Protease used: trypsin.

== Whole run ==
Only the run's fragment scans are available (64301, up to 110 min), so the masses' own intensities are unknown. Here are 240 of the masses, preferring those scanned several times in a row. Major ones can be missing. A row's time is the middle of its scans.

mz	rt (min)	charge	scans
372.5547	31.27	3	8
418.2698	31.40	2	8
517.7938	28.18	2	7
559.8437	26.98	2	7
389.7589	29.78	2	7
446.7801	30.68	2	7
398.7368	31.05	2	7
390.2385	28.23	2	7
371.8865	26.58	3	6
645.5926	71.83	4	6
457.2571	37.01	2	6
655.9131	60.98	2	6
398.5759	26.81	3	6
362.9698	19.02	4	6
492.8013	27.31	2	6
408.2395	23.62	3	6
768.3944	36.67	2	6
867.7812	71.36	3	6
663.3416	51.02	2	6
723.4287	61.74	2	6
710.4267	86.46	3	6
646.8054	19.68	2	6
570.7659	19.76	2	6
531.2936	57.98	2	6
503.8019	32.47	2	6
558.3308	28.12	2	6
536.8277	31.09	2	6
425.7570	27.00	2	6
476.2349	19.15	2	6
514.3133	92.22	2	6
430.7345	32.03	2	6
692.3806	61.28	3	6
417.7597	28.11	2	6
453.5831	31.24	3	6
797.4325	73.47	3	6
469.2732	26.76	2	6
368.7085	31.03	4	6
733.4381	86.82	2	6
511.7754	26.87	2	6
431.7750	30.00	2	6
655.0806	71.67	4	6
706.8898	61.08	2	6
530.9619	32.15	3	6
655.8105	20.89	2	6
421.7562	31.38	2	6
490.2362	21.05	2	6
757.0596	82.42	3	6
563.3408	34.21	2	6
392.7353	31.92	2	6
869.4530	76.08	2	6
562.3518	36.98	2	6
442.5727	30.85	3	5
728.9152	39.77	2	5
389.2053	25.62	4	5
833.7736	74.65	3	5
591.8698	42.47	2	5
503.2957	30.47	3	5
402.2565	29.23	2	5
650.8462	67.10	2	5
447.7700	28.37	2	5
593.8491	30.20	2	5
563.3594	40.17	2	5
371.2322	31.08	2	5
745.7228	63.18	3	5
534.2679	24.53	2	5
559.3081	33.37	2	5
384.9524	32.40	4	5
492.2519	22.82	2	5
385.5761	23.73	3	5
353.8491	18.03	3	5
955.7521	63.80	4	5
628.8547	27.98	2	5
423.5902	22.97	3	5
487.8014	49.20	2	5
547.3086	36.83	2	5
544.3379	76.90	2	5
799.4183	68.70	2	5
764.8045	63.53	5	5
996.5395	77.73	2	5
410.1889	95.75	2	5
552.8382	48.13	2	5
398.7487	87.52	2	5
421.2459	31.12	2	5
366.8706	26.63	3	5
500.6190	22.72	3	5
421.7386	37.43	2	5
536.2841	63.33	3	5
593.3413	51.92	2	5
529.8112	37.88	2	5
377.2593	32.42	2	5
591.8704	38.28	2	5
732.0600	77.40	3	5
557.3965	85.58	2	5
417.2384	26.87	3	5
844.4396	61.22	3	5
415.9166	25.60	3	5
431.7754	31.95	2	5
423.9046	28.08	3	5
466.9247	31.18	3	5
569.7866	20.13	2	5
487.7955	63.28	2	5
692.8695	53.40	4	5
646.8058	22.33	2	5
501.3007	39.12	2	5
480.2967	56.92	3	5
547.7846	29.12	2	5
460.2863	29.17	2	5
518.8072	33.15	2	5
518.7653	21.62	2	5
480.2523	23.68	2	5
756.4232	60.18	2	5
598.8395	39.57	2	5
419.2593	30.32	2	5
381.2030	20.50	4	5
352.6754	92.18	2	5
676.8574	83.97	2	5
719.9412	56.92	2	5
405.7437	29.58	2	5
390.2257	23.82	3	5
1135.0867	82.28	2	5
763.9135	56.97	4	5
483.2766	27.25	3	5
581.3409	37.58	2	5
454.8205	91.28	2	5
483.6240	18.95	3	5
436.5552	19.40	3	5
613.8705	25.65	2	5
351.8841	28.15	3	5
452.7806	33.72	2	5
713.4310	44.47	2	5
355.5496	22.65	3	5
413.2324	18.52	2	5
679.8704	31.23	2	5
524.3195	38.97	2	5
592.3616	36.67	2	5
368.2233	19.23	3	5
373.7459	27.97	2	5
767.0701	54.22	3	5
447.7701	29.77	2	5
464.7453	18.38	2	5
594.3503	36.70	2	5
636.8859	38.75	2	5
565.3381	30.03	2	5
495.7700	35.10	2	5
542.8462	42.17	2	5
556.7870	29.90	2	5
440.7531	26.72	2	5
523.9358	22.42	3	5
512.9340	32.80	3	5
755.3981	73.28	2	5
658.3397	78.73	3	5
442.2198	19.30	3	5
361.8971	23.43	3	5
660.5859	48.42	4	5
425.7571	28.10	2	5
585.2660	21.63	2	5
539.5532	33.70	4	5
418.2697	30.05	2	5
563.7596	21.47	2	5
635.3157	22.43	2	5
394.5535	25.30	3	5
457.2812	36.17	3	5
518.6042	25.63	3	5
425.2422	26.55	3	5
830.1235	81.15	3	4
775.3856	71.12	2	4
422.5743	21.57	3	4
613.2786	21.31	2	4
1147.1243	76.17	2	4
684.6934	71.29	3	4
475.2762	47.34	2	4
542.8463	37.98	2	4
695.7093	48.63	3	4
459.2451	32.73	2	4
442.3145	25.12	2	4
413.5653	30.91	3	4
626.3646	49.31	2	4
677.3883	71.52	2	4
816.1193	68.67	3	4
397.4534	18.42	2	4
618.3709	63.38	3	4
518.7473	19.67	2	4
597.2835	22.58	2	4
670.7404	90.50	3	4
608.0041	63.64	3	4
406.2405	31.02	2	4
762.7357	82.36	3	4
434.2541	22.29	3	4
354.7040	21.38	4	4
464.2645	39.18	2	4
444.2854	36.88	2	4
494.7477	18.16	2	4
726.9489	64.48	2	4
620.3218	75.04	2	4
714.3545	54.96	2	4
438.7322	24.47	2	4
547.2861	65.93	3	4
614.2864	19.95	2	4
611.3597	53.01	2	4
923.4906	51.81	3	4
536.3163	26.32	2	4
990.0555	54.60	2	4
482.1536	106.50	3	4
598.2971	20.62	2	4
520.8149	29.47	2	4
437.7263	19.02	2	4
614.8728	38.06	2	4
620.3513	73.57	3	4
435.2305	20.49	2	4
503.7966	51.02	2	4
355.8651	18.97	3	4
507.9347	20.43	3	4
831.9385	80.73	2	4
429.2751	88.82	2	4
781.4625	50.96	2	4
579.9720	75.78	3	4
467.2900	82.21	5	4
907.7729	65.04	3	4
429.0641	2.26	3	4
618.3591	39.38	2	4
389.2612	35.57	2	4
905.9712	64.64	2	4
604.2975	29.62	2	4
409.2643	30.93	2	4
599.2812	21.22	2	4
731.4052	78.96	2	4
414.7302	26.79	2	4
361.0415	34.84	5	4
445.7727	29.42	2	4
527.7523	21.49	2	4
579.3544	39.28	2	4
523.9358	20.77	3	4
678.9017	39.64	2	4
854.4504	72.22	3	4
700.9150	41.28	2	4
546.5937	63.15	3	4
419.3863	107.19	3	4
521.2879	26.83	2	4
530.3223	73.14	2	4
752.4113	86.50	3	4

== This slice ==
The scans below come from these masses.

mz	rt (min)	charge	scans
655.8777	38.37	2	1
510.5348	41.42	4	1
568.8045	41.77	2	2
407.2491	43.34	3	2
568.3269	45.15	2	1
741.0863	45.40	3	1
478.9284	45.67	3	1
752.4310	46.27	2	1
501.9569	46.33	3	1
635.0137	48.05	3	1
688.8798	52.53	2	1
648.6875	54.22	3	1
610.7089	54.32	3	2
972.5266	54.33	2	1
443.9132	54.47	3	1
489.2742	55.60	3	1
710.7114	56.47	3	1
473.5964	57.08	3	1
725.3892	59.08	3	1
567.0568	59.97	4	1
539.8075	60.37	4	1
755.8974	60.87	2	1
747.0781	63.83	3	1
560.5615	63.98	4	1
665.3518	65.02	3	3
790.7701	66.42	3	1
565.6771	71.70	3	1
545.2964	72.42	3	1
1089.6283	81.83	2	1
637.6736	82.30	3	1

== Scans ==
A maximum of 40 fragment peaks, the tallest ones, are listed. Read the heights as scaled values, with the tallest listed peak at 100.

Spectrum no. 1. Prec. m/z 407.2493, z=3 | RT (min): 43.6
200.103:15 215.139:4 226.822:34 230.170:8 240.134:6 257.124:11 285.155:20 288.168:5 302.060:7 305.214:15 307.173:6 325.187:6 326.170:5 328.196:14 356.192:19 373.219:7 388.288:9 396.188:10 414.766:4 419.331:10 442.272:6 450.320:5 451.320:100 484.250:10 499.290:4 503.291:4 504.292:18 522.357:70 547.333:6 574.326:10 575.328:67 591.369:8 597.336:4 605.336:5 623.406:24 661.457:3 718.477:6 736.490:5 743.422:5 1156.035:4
Rank 1: AQGVQLTAK[+304.2071]
Probability: 0.99
Annotated peaks: b2 = 200.103; int LT = 215.139; b3 = 257.124; int QGV = 285.155; whole tag = 305.214; a4 = 328.196; b4 = 356.192; y1 = 451.320; b5 = 484.250; y2 = 522.357; b6 = 597.336; y3 = 623.406; y4-H2O = 718.477; y4 = 736.490

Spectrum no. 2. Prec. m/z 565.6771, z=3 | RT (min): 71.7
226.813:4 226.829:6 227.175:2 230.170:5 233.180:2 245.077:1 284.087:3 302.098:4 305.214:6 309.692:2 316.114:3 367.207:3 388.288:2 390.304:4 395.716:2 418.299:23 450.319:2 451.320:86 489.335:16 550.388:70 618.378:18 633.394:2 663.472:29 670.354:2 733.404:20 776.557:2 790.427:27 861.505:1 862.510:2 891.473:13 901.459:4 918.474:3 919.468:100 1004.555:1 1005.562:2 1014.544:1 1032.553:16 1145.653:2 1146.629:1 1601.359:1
Rank 1: [+304.2071]-IAEDGEILVK[+304.2071]
Probability: 0.99
Annotated peaks: int IL = 227.175; int ED = 245.077; int EDG-H2O = 284.087; int EDG = 302.098; whole tag = 305.214; int AED = 316.114; a1 = 390.304; b1 = 418.299; y1 = 451.320; b2 = 489.335; y2 = 550.388; b3 = 618.378; y3 = 663.472; b4 = 733.404; y4 = 776.557; b5 = 790.427; a6 = 891.473; b6-H2O = 901.459; b6 = 919.468; a7 = 1004.555; b7-H2O = 1014.544; b7 = 1032.553

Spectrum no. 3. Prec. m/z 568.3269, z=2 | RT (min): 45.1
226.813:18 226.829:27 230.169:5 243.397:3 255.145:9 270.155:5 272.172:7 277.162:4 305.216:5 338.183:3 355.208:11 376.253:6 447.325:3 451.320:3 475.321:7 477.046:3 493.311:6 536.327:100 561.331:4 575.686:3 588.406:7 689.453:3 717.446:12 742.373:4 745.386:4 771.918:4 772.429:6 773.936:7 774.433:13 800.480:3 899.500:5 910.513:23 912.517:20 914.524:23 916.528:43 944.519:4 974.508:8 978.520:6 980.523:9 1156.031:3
Rank 1: [+304.2071]-AVLEM[+15.9949]PR
Probability: 0.90
Annotated peaks: y2-NH3 = 255.145; y2 = 272.172; whole tag = 305.216; y3-CH4SO = 355.208; b1 = 376.253; a2 = 447.325; b2 = 475.321; parent-CH4SO 2+ = 536.327; b3 = 588.406; a4 = 689.453; b4 = 717.446; b5-CH4SO = 800.480

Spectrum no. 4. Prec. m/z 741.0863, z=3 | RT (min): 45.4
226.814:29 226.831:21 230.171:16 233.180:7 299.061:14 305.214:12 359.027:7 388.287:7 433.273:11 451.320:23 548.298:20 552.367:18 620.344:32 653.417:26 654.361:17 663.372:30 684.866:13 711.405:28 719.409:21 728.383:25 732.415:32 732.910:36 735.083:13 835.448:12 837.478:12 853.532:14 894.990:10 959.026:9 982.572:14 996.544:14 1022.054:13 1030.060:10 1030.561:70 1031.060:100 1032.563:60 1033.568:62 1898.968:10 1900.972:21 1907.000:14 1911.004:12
Rank 1: [+304.2071]-QDK[+304.2071]SGDESLTTK[+304.2071]
Probability: 0.99
Annotated peaks: whole tag = 305.214; b1 = 433.273; y1 = 451.320; b2 = 548.298; y2 = 552.367; b6 2+ = 620.344; y3 = 653.417; b7 2+ = 684.866; b8 2+ = 728.383; parent-H2O 3+ = 735.083; b10 2+ = 835.448; y10 2+ = 837.478; y5 = 853.532; y11 2+ = 894.990; y6 = 982.572

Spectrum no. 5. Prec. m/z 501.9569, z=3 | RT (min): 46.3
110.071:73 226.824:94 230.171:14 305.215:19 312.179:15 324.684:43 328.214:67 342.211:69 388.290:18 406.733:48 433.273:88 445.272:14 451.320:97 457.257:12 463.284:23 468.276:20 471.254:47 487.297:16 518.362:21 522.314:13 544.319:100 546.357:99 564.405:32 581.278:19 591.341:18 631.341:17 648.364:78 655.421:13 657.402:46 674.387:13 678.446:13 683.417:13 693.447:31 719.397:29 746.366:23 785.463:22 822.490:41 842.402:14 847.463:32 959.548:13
Rank 1: [+304.2071]-GTQGAQLGGVGVR
Probability: 0.99
Annotated peaks: whole tag = 305.215; b2-H2O = 445.272; y10 2+ = 457.257; b2 = 463.284; y5 = 487.297; y6 = 544.319; b3 = 591.341; b4-NH3 = 631.341; b4 = 648.364; y7 = 657.402; b5 = 719.397; y8 = 785.463; b6 = 847.463
Looks chimeric with: [+304.2071]-QLHEELK[+304.2071]/3 at m/z 502.30, with y1 = 451.320; b2 = 546.357; y2 = 564.405; b3 = 683.417; y3 = 693.447; y4 = 822.490; y5 = 959.548

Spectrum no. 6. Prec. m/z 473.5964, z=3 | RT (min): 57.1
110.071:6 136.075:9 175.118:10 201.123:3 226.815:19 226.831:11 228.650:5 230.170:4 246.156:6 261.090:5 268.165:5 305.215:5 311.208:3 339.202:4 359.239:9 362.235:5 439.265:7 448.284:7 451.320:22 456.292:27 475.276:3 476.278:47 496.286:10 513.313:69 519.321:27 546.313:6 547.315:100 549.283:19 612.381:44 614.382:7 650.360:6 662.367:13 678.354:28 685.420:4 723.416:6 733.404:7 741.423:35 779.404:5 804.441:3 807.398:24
Rank 1: [+304.2071]-GNAMEVGPLAR
Probability: 0.99
Annotated peaks: y1 = 175.118; y4 2+ = 228.650; y2 = 246.156; int ME = 261.090; int GPL = 268.165; whole tag = 305.215; int GPLA = 339.202; y3 = 359.239; b1 = 362.235; y4-NH3 = 439.265; a2 = 448.284; y4 = 456.292; b2 = 476.278; y5-NH3 = 496.286; y5 = 513.313; a3 = 519.321; b3 = 547.315; y6 = 612.381; a4 = 650.360; b4 = 678.354; y7-H2O = 723.416; y7 = 741.423; a5 = 779.404; b5 = 807.398

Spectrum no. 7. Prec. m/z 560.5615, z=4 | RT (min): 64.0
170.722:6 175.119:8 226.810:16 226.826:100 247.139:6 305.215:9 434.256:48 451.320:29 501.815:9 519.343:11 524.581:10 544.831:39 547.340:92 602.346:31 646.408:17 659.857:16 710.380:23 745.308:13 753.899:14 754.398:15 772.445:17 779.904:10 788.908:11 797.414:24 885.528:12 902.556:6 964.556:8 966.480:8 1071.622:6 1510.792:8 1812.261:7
Rank 1: [+304.2071]-EIVSSTDDSVIVYRPVR
Probability: 0.99
Annotated peaks: y1 = 175.119; whole tag = 305.215; b1 = 434.256; a2 = 519.343; y9 2+ = 544.831; b2 = 547.340; y10 2+ = 602.346; b3 = 646.408; y11 2+ = 659.857; y12 2+ = 710.380; y13 2+ = 753.899; y13 2+ isotope = 754.398; y6-NH3 = 772.445; y14 2+ = 797.414; y7-NH3 = 885.528; y7 = 902.556; y9-NH3 = 1071.622

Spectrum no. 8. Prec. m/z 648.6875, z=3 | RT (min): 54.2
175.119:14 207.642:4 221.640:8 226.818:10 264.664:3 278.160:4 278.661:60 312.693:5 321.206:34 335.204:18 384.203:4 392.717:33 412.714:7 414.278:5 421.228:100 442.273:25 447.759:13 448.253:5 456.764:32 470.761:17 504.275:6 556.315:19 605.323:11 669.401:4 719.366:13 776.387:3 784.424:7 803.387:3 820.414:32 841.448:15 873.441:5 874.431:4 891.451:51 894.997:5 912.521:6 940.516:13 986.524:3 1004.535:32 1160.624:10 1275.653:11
Rank 1: [+304.2071]-HNIDGVIATNTTLDR
Probability: 0.99
Annotated peaks: y1 = 175.119; b1 2+ = 221.640; b2 2+ = 278.661; b3 2+ = 335.204; b4-NH3 2+ = 384.203; b4 2+ = 392.717; b5-NH3 2+ = 412.714; a1 = 414.278; b5 2+ = 421.228; b1 = 442.273; b6 2+ = 470.761; y4 = 504.275; b2 = 556.315; y5 = 605.323; b3 = 669.401; y6 = 719.366; b4 = 784.424; y7-NH3 = 803.387; y7 = 820.414; b5 = 841.448; y8-H2O = 873.441; y8-NH3 = 874.431; y8 = 891.451; a6 = 912.521; b6 = 940.516; y9-H2O = 986.524; y9 = 1004.535; y11 = 1160.624; y12 = 1275.653

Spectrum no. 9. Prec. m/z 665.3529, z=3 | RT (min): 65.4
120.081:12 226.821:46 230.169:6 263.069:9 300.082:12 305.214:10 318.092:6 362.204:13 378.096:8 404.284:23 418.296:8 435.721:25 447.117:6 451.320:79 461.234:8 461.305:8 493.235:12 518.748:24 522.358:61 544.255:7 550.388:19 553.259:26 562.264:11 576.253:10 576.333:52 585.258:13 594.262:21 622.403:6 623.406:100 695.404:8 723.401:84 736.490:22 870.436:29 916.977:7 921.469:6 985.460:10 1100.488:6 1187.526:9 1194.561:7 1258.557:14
Rank 1: [+304.2071]-VGN[+0.9840]FM[+15.9949]DDSAITAK[+304.2071]
Probability: 0.99
Annotated peaks: imm(F) = 120.081; int M[+15.9949]D = 263.069; int DDS-H2O = 300.082; whole tag = 305.214; int DDS = 318.092; int M[+15.9949]DD = 378.096; b1 = 404.284; y1 = 451.320; b2 = 461.305; y2 = 522.358; b3 = 576.333; y3 = 623.406; a4 = 695.404; b4 = 723.401; y4 = 736.490; b5 = 870.436; b6-CH4SO = 921.469; b6 = 985.460; b7 = 1100.488; b8 = 1187.526; b9-CH4SO = 1194.561; b9 = 1258.557

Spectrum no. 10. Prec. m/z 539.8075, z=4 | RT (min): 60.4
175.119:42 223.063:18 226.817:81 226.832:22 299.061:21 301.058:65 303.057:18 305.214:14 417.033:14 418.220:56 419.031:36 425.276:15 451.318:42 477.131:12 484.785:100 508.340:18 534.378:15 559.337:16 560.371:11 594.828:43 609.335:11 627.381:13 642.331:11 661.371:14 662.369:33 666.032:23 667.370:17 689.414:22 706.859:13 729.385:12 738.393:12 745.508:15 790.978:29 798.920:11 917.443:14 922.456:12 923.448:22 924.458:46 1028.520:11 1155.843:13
Rank 1: [+304.2071]-RVLAEAEDARNPLLER
Probability: 0.80
Annotated peaks: y1 = 175.119; whole tag = 305.214; y8 2+ = 484.785; b8 2+ = 594.828; y5 = 627.381; y11 2+ = 642.331; b15 3+ = 661.371; y12 2+ = 706.859; y14 2+ = 798.920

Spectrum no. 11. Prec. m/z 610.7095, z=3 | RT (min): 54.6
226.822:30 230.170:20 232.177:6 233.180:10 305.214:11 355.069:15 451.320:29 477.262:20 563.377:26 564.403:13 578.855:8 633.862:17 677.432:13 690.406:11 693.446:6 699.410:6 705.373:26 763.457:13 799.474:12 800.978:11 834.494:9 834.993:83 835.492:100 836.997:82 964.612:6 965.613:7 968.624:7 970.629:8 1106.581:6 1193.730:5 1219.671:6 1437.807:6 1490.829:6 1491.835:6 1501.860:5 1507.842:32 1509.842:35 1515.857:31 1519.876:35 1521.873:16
Rank 1: [+304.2071]-GDLDK[+304.2071]EIK[+304.2071]
Probability: 0.99
Annotated peaks: whole tag = 305.214; y1 = 451.320; b2 = 477.262; y4 2+ = 563.377; y2 = 564.403; b6 2+ = 633.862; y6 2+ = 677.432; b7 2+ = 690.406; y3 = 693.446; b4 = 705.373

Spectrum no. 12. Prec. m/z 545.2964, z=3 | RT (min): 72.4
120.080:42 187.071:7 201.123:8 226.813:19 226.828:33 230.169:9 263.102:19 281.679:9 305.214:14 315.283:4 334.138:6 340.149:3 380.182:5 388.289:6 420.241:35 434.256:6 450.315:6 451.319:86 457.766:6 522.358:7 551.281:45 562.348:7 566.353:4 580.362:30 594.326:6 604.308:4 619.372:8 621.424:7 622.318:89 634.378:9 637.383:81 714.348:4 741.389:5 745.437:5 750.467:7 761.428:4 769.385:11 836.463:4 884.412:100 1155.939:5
Rank 1: [+304.2071]-N[+0.9840]MAFDLGEK[+304.2071]
Probability: 0.99
Annotated peaks: imm(F) = 120.080; int GE = 187.071; int FD = 263.102; y2-H2O 2+ = 281.679; whole tag = 305.214; int AFD = 334.138; b1 = 420.241; y1 = 451.319; b2 = 551.281; y2-H2O = 562.348; y2 = 580.362; a3 = 594.326; b3-H2O = 604.308; y3-H2O = 619.372; b3 = 622.318; y3 = 637.383; a4 = 741.389; y4 = 750.467; b4 = 769.385; b5 = 884.412

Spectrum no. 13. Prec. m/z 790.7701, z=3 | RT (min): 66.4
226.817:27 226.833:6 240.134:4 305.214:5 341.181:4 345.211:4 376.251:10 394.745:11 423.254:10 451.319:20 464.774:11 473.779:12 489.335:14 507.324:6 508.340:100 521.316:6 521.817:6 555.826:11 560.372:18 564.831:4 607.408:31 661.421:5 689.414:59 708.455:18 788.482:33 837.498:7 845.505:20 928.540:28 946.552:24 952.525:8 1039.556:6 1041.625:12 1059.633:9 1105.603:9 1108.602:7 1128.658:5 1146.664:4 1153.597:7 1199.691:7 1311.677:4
Rank 1: [+304.2071]-AIAQ[+0.9840]VGTISANSDETVGK[+304.2071]
Probability: 0.99
Annotated peaks: whole tag = 305.214; b1 = 376.251; y1 = 451.319; b2 = 489.335; y2 = 508.340; b3 = 560.372; y3 = 607.408; a4 = 661.421; b4 = 689.414; y4 = 708.455; b5 = 788.482; y5 = 837.498; b6 = 845.505; b7-H2O = 928.540; b7 = 946.552; y6 = 952.525; y7 = 1039.556; b8-H2O = 1041.625; b8 = 1059.633; b9-H2O = 1128.658; b9 = 1146.664; y8 = 1153.597; b10-H2O = 1199.691; y10 = 1311.677

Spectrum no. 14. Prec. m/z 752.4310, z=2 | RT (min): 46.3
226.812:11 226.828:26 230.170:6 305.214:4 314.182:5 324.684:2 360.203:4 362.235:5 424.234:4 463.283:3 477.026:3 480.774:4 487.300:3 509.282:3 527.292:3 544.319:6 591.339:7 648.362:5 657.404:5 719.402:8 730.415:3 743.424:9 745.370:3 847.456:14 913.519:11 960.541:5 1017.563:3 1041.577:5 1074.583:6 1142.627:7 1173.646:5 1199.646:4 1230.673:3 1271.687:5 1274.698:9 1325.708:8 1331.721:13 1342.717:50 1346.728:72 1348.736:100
The same neutral mass as scan 5, at another charge and at about the same time. Recurring here: scan 5's b2, b3, b4, b5, b6, y5, y6 and y7.
Rank 1: [+304.2071]-GTQGAQLGGVGVR
Probability: 0.99
Annotated peaks: whole tag = 305.214; y3-NH3 = 314.182; b1 = 362.235; b2 = 463.283; y5 = 487.300; y6-NH3 = 527.292; y6 = 544.319; b3 = 591.339; b4 = 648.362; y7 = 657.404; b5 = 719.402; parent-H2O 2+ = 743.424; b6 = 847.456; y10 = 913.519; b7 = 960.541; b8 = 1017.563; y11 = 1041.577; b9 = 1074.583; y12 = 1142.627; b10 = 1173.646; b11 = 1230.673

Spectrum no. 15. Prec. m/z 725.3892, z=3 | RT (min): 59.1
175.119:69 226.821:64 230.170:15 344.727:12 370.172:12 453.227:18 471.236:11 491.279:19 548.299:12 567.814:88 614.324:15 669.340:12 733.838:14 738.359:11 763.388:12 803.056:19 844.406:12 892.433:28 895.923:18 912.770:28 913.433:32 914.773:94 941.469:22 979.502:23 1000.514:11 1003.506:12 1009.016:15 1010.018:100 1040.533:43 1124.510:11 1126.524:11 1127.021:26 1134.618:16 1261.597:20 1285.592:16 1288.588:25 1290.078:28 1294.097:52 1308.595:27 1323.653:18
Rank 1: [+304.2071]-LNRYPADVPTEINPDR
Probability: 0.90
Annotated peaks: y1 = 175.119; b3 2+ = 344.727; y3-NH3 = 370.172; y8 2+ = 471.236; b7 2+ = 567.814; y5 = 614.324; y7 = 844.406; y8 = 941.469; b15 2+ = 1000.514; y9 = 1040.533; b7 = 1134.618; y12 = 1323.653

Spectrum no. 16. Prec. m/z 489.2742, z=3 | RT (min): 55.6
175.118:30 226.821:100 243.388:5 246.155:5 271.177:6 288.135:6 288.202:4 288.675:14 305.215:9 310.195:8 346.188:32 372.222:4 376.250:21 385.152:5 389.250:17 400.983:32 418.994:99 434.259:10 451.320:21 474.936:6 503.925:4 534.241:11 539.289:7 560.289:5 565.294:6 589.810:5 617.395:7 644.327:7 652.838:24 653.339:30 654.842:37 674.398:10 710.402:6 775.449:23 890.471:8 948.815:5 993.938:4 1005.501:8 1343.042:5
Rank 1: [+304.2071]-RDDTWVTLR
Probability: 0.99
Annotated peaks: y1 = 175.118; y2-NH3 = 271.177; y2 = 288.202; b2 2+ = 288.675; whole tag = 305.215; b3 2+ = 346.188; y3-NH3 = 372.222; y3 = 389.250; b6 2+ = 539.289; b7 2+ = 589.810; y5 = 674.398; y6 = 775.449; y7 = 890.471; y8 = 1005.501

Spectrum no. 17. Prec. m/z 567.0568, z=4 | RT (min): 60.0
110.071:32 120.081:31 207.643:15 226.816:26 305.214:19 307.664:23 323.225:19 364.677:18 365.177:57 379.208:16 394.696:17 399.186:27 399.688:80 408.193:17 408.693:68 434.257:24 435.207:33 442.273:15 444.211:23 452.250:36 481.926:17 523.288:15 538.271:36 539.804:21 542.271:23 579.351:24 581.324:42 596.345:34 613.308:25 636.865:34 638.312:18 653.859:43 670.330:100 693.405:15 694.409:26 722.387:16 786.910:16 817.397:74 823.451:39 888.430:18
Rank 1: no confident match

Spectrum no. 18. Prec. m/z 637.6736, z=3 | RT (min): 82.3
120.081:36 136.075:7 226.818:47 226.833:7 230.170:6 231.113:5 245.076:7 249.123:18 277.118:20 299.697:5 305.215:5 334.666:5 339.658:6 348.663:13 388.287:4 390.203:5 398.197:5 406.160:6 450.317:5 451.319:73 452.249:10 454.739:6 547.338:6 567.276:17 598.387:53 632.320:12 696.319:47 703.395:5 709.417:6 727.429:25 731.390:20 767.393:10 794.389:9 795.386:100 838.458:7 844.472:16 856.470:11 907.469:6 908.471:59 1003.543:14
Rank 1: [+304.2071]-M[+15.9949]DEVIFEEFK[+304.2071]
Probability: 0.99
Annotated peaks: imm(F) = 120.081; int DE = 245.076; int FE-CO = 249.123; int FE = 277.118; y2 2+ = 299.697; whole tag = 305.215; int IFE = 390.203; int FEE = 406.160; y1 = 451.319; b1 = 452.249; b2 = 567.276; y2 = 598.387; b3-CH4SO = 632.320; b3 = 696.319; y3-H2O = 709.417; y3 = 727.429; b4-CH4SO = 731.390; a4 = 767.393; b4 = 795.386; y4-H2O = 838.458; b5-CH4SO = 844.472; y4 = 856.470; b5 = 908.471; y5 = 1003.543

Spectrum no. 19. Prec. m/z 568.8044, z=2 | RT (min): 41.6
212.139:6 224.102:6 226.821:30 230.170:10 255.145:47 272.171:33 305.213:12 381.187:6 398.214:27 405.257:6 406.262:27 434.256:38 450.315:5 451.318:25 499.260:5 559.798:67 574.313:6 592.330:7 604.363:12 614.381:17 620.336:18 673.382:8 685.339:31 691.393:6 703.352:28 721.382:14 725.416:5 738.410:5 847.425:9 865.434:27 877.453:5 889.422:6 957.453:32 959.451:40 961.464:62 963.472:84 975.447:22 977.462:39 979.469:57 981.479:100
Rank 1: no peptide assigned

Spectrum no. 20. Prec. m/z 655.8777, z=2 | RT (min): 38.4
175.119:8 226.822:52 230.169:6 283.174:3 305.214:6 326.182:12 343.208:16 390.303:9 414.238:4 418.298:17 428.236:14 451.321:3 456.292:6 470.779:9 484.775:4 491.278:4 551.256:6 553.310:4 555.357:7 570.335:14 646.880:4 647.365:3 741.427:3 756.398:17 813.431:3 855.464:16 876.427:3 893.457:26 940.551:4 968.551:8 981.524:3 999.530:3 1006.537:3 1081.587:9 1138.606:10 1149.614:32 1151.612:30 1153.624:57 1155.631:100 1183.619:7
Rank 1: [+304.2071]-LHGENIPAR
Probability: 0.99
Annotated peaks: y1 = 175.119; whole tag = 305.214; y3-NH3 = 326.182; y3 = 343.208; a1 = 390.303; b1 = 418.298; b5 2+ = 428.236; y4 = 456.292; b6 2+ = 484.775; y5-NH3 = 553.310; b2 = 555.357; y5 = 570.335; parent-NH3 2+ = 647.365; b4 = 741.427; y7 = 756.398; b5 = 855.464; y8-NH3 = 876.427; y8 = 893.457; a6 = 940.551; b6 = 968.551

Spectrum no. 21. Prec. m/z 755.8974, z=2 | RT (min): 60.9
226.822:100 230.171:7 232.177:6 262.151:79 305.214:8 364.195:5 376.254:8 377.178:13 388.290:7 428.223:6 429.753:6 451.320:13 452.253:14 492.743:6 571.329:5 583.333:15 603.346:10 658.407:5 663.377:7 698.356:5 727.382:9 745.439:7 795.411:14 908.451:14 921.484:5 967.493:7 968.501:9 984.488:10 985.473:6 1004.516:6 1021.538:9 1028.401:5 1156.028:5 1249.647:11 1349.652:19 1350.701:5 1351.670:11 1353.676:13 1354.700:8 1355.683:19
Rank 1: unidentified

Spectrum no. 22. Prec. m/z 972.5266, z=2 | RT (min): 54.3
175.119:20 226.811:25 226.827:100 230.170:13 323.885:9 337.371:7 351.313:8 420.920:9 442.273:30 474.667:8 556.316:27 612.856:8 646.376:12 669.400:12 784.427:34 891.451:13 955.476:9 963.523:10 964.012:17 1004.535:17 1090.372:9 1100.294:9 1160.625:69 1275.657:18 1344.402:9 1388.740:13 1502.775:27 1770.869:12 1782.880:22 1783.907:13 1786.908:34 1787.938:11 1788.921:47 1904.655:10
Same neutral mass as scan 8, in a different charge state and at about the same time. Recurring here: that scan's b2, b3, b4, y1, y8, y9, y11 and y12.
Rank 1: [+304.2071]-HNIDGVIATNTTLDR
Probability: 0.99
Annotated peaks: y1 = 175.119; b1 = 442.273; b2 = 556.316; b3 = 669.400; b4 = 784.427; y8 = 891.451; parent-H2O 2+ = 963.523; parent-NH3 2+ = 964.012; y9 = 1004.535; y11 = 1160.625; y12 = 1275.657; y13 = 1388.740; y14 = 1502.775

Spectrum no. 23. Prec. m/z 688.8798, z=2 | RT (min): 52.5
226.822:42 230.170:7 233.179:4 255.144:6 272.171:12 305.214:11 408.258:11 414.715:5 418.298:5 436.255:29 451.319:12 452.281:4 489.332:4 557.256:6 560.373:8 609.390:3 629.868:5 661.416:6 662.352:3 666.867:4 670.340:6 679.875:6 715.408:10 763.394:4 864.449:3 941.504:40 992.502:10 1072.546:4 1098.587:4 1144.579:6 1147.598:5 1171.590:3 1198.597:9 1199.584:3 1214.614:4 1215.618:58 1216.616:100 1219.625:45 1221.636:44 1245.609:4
Rank 1: [+304.2071]-MPETTQIPR
Probability: 0.99
Annotated peaks: y2-NH3 = 255.144; y2 = 272.171; whole tag = 305.214; a1 = 408.258; b1 = 436.255; int PETTQ = 557.256; b3 = 662.352; int PETTQI = 670.340; parent-H2O 2+ = 679.875; y6 = 715.408; b4 = 763.394; b5 = 864.449; y8 = 941.504; b6 = 992.502

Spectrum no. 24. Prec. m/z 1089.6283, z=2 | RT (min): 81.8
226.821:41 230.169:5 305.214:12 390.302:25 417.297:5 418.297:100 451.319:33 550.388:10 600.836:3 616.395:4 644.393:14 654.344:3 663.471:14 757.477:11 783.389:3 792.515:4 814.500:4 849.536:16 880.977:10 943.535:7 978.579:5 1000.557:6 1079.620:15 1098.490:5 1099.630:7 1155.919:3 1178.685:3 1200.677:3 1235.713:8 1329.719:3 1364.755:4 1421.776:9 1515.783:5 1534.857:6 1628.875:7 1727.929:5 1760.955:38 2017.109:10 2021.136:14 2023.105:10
Rank 1: [+304.2071]-LPELGEGVTEGELVK[+304.2071]
Probability: 0.99
Annotated peaks: whole tag = 305.214; a1 = 390.302; b1 = 418.297; y1 = 451.319; y2 = 550.388; a3 = 616.395; b3 = 644.393; y3 = 663.471; b4 = 757.477; y4 = 792.515; b5 = 814.500; y5 = 849.536; y14 2+ = 880.977; b6 = 943.535; y6 = 978.579; b7 = 1000.557; y7 = 1079.620; b8 = 1099.630; y8 = 1178.685; b9 = 1200.677; y9 = 1235.713; b10 = 1329.719; y10 = 1364.755; y11 = 1421.776; b12 = 1515.783; y12 = 1534.857; b13 = 1628.875; b14 = 1727.929; y14 = 1760.955

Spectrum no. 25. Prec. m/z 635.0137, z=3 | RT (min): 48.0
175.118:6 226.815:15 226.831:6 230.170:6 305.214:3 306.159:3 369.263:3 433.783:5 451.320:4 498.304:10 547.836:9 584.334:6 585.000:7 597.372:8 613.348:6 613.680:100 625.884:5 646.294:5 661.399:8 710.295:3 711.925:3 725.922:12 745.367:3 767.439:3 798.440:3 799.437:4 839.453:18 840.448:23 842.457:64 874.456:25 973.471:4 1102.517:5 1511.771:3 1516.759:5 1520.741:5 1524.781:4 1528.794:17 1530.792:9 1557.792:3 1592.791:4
Rank 1: [+304.2071]-K[+304.2071]EEVVGAEM[+15.9949]MR
Probability: 0.98
Annotated peaks: y1 = 175.118; whole tag = 305.214; y2 = 306.159; b1 2+ = 369.263; b2 2+ = 433.783; b3 2+ = 498.304; b4 2+ = 547.836; b5 2+ = 597.372; parent-CH4SO 3+ = 613.680; b6 2+ = 625.884; y6-CH4SO = 646.294; b7 2+ = 661.399; y6 = 710.295; b8 2+ = 725.922; y7-CH4SO = 745.367; b9 2+ = 799.437; y9-CH4SO = 973.471; y10-CH4SO = 1102.517

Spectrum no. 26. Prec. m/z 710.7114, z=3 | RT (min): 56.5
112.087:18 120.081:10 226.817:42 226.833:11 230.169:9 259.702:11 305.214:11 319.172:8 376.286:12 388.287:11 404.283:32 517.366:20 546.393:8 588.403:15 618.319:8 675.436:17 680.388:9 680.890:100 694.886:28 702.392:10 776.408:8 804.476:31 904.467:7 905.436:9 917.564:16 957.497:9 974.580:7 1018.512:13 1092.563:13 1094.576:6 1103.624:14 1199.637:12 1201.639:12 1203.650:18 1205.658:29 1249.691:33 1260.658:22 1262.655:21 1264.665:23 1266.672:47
Rank 1: K[+304.2071]LESFESTQTQMAGLR
Probability: 0.75
Runners-up: [+304.2071]-KLESFESTQTQMAGLR - 0.10
Annotated peaks (best match): imm(R-NH3) = 112.087; imm(F) = 120.081; whole tag = 305.214; b2 = 546.393; b3 = 675.436; y7 = 776.408; y8 = 904.467

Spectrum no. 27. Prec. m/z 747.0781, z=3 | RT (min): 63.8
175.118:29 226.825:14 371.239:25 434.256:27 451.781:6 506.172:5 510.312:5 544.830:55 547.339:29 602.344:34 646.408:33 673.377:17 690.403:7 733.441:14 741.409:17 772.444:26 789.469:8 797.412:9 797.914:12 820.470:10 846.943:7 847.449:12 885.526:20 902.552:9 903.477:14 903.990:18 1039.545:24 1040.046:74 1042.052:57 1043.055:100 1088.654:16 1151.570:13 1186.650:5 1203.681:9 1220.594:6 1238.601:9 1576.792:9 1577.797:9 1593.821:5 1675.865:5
Same neutral mass as scan 7, in a different charge state and at about the same time. The peaks in common include that scan's b1, b2, b3, y1, y7, y9 2+, y10 2+ and y14 2+.
Rank 1: [+304.2071]-EIVSSTDDSVIVYRPVR
Probability: 0.99
Annotated peaks: y1 = 175.118; y3 = 371.239; b1 = 434.256; y7 2+ = 451.781; y4-NH3 = 510.312; y9 2+ = 544.830; b2 = 547.339; y10 2+ = 602.344; b3 = 646.408; y5-NH3 = 673.377; y5 = 690.403; b4 = 733.441; parent-NH3 3+ = 741.409; y6-NH3 = 772.444; y6 = 789.469; y14 2+ = 797.412; y14 2+ isotope = 797.914; b5 = 820.470; y15 2+ = 846.943; y15 2+ isotope = 847.449; y7-NH3 = 885.526; y7 = 902.552; y9 = 1088.654; b8 = 1151.570; y10-NH3 = 1186.650; y10 = 1203.681; b9-H2O = 1220.594; b9 = 1238.601; y14-NH3 = 1576.792; y14-NH3 isotope = 1577.797; y14 = 1593.821; y15-NH3 = 1675.865

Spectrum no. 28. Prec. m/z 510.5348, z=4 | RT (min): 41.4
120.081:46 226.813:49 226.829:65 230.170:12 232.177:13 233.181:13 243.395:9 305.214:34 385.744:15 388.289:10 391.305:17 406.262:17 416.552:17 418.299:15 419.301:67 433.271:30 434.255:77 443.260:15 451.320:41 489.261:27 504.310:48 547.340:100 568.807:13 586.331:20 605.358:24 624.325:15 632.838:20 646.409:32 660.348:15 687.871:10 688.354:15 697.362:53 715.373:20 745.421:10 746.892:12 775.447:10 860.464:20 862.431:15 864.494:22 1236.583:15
Rank 1: [+304.2071]-ELVEQNHDK[+304.2071]YR
Probability: 0.99
Annotated peaks: whole tag = 305.214; y3 2+ = 385.744; a1 = 406.262; b1 = 434.255; y4 2+ = 443.260; b2 = 547.340; y6 2+ = 568.807; y7-NH3 2+ = 624.325; y7 2+ = 632.838; b3 = 646.409; y8-H2O 2+ = 688.354; y8 2+ = 697.362; y9 2+ = 746.892; b4 = 775.447

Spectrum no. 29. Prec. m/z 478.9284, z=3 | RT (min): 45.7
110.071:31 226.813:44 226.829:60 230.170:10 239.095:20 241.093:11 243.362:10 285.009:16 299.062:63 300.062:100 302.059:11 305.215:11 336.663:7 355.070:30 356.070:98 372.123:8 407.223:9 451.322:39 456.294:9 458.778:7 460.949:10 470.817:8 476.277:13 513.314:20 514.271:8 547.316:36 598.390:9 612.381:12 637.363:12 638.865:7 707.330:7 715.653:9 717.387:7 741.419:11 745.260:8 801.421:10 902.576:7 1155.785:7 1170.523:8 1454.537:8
Against scan 6, the neutral mass is about 16.00 Da heavier. The peaks in common include scan 6's b2, b3, y4, y5, y6 and y7.
Rank 1: [+304.2071]-GNAM[+15.9949]EVGPLAR
Probability: 0.90
Annotated peaks: whole tag = 305.215; y4 = 456.294; b2 = 476.277; y5 = 513.314; b3 = 547.316; y6 = 612.381; y7 = 741.419

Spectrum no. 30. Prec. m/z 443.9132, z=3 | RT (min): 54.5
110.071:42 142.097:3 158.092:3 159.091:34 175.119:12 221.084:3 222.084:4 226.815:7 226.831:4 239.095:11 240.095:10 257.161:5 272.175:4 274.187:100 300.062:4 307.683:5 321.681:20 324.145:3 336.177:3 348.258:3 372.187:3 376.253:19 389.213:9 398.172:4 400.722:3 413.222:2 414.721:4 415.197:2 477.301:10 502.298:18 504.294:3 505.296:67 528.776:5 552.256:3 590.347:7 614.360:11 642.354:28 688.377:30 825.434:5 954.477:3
Rank 1: no peptide assigned

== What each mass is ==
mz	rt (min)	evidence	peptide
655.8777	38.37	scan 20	[+304.2071]-LHGENIPAR
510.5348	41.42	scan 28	[+304.2071]-ELVEQNHDK[+304.2071]YR
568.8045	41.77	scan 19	unassigned
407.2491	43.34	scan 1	AQGVQLTAK[+304.2071]
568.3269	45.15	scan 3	[+304.2071]-AVLEM[+15.9949]PR
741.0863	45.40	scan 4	[+304.2071]-QDK[+304.2071]SGDESLTTK[+304.2071]
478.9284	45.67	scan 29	[+304.2071]-GNAM[+15.9949]EVGPLAR
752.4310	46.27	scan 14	[+304.2071]-GTQGAQLGGVGVR
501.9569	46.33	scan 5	[+304.2071]-GTQGAQLGGVGVR
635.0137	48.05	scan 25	[+304.2071]-K[+304.2071]EEVVGAEM[+15.9949]MR
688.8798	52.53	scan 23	[+304.2071]-MPETTQIPR
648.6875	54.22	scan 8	[+304.2071]-HNIDGVIATNTTLDR
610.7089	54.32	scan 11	[+304.2071]-GDLDK[+304.2071]EIK[+304.2071]
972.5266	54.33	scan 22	[+304.2071]-HNIDGVIATNTTLDR
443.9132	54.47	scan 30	unassigned
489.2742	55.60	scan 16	[+304.2071]-RDDTWVTLR
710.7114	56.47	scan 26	K[+304.2071]LESFESTQTQMAGLR (site uncertain)
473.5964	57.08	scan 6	[+304.2071]-GNAMEVGPLAR
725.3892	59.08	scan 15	[+304.2071]-LNRYPADVPTEINPDR
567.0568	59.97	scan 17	unassigned
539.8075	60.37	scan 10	[+304.2071]-RVLAEAEDARNPLLER (uncertain)
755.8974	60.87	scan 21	unassigned
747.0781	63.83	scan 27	[+304.2071]-EIVSSTDDSVIVYRPVR
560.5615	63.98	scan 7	[+304.2071]-EIVSSTDDSVIVYRPVR
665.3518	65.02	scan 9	[+304.2071]-VGN[+0.9840]FM[+15.9949]DDSAITAK[+304.2071]
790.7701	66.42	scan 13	[+304.2071]-AIAQ[+0.9840]VGTISANSDETVGK[+304.2071]
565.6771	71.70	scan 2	[+304.2071]-IAEDGEILVK[+304.2071]
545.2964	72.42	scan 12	[+304.2071]-N[+0.9840]MAFDLGEK[+304.2071]
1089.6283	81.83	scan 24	[+304.2071]-LPELGEGVTEGELVK[+304.2071]
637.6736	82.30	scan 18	[+304.2071]-M[+15.9949]DEVIFEEFK[+304.2071]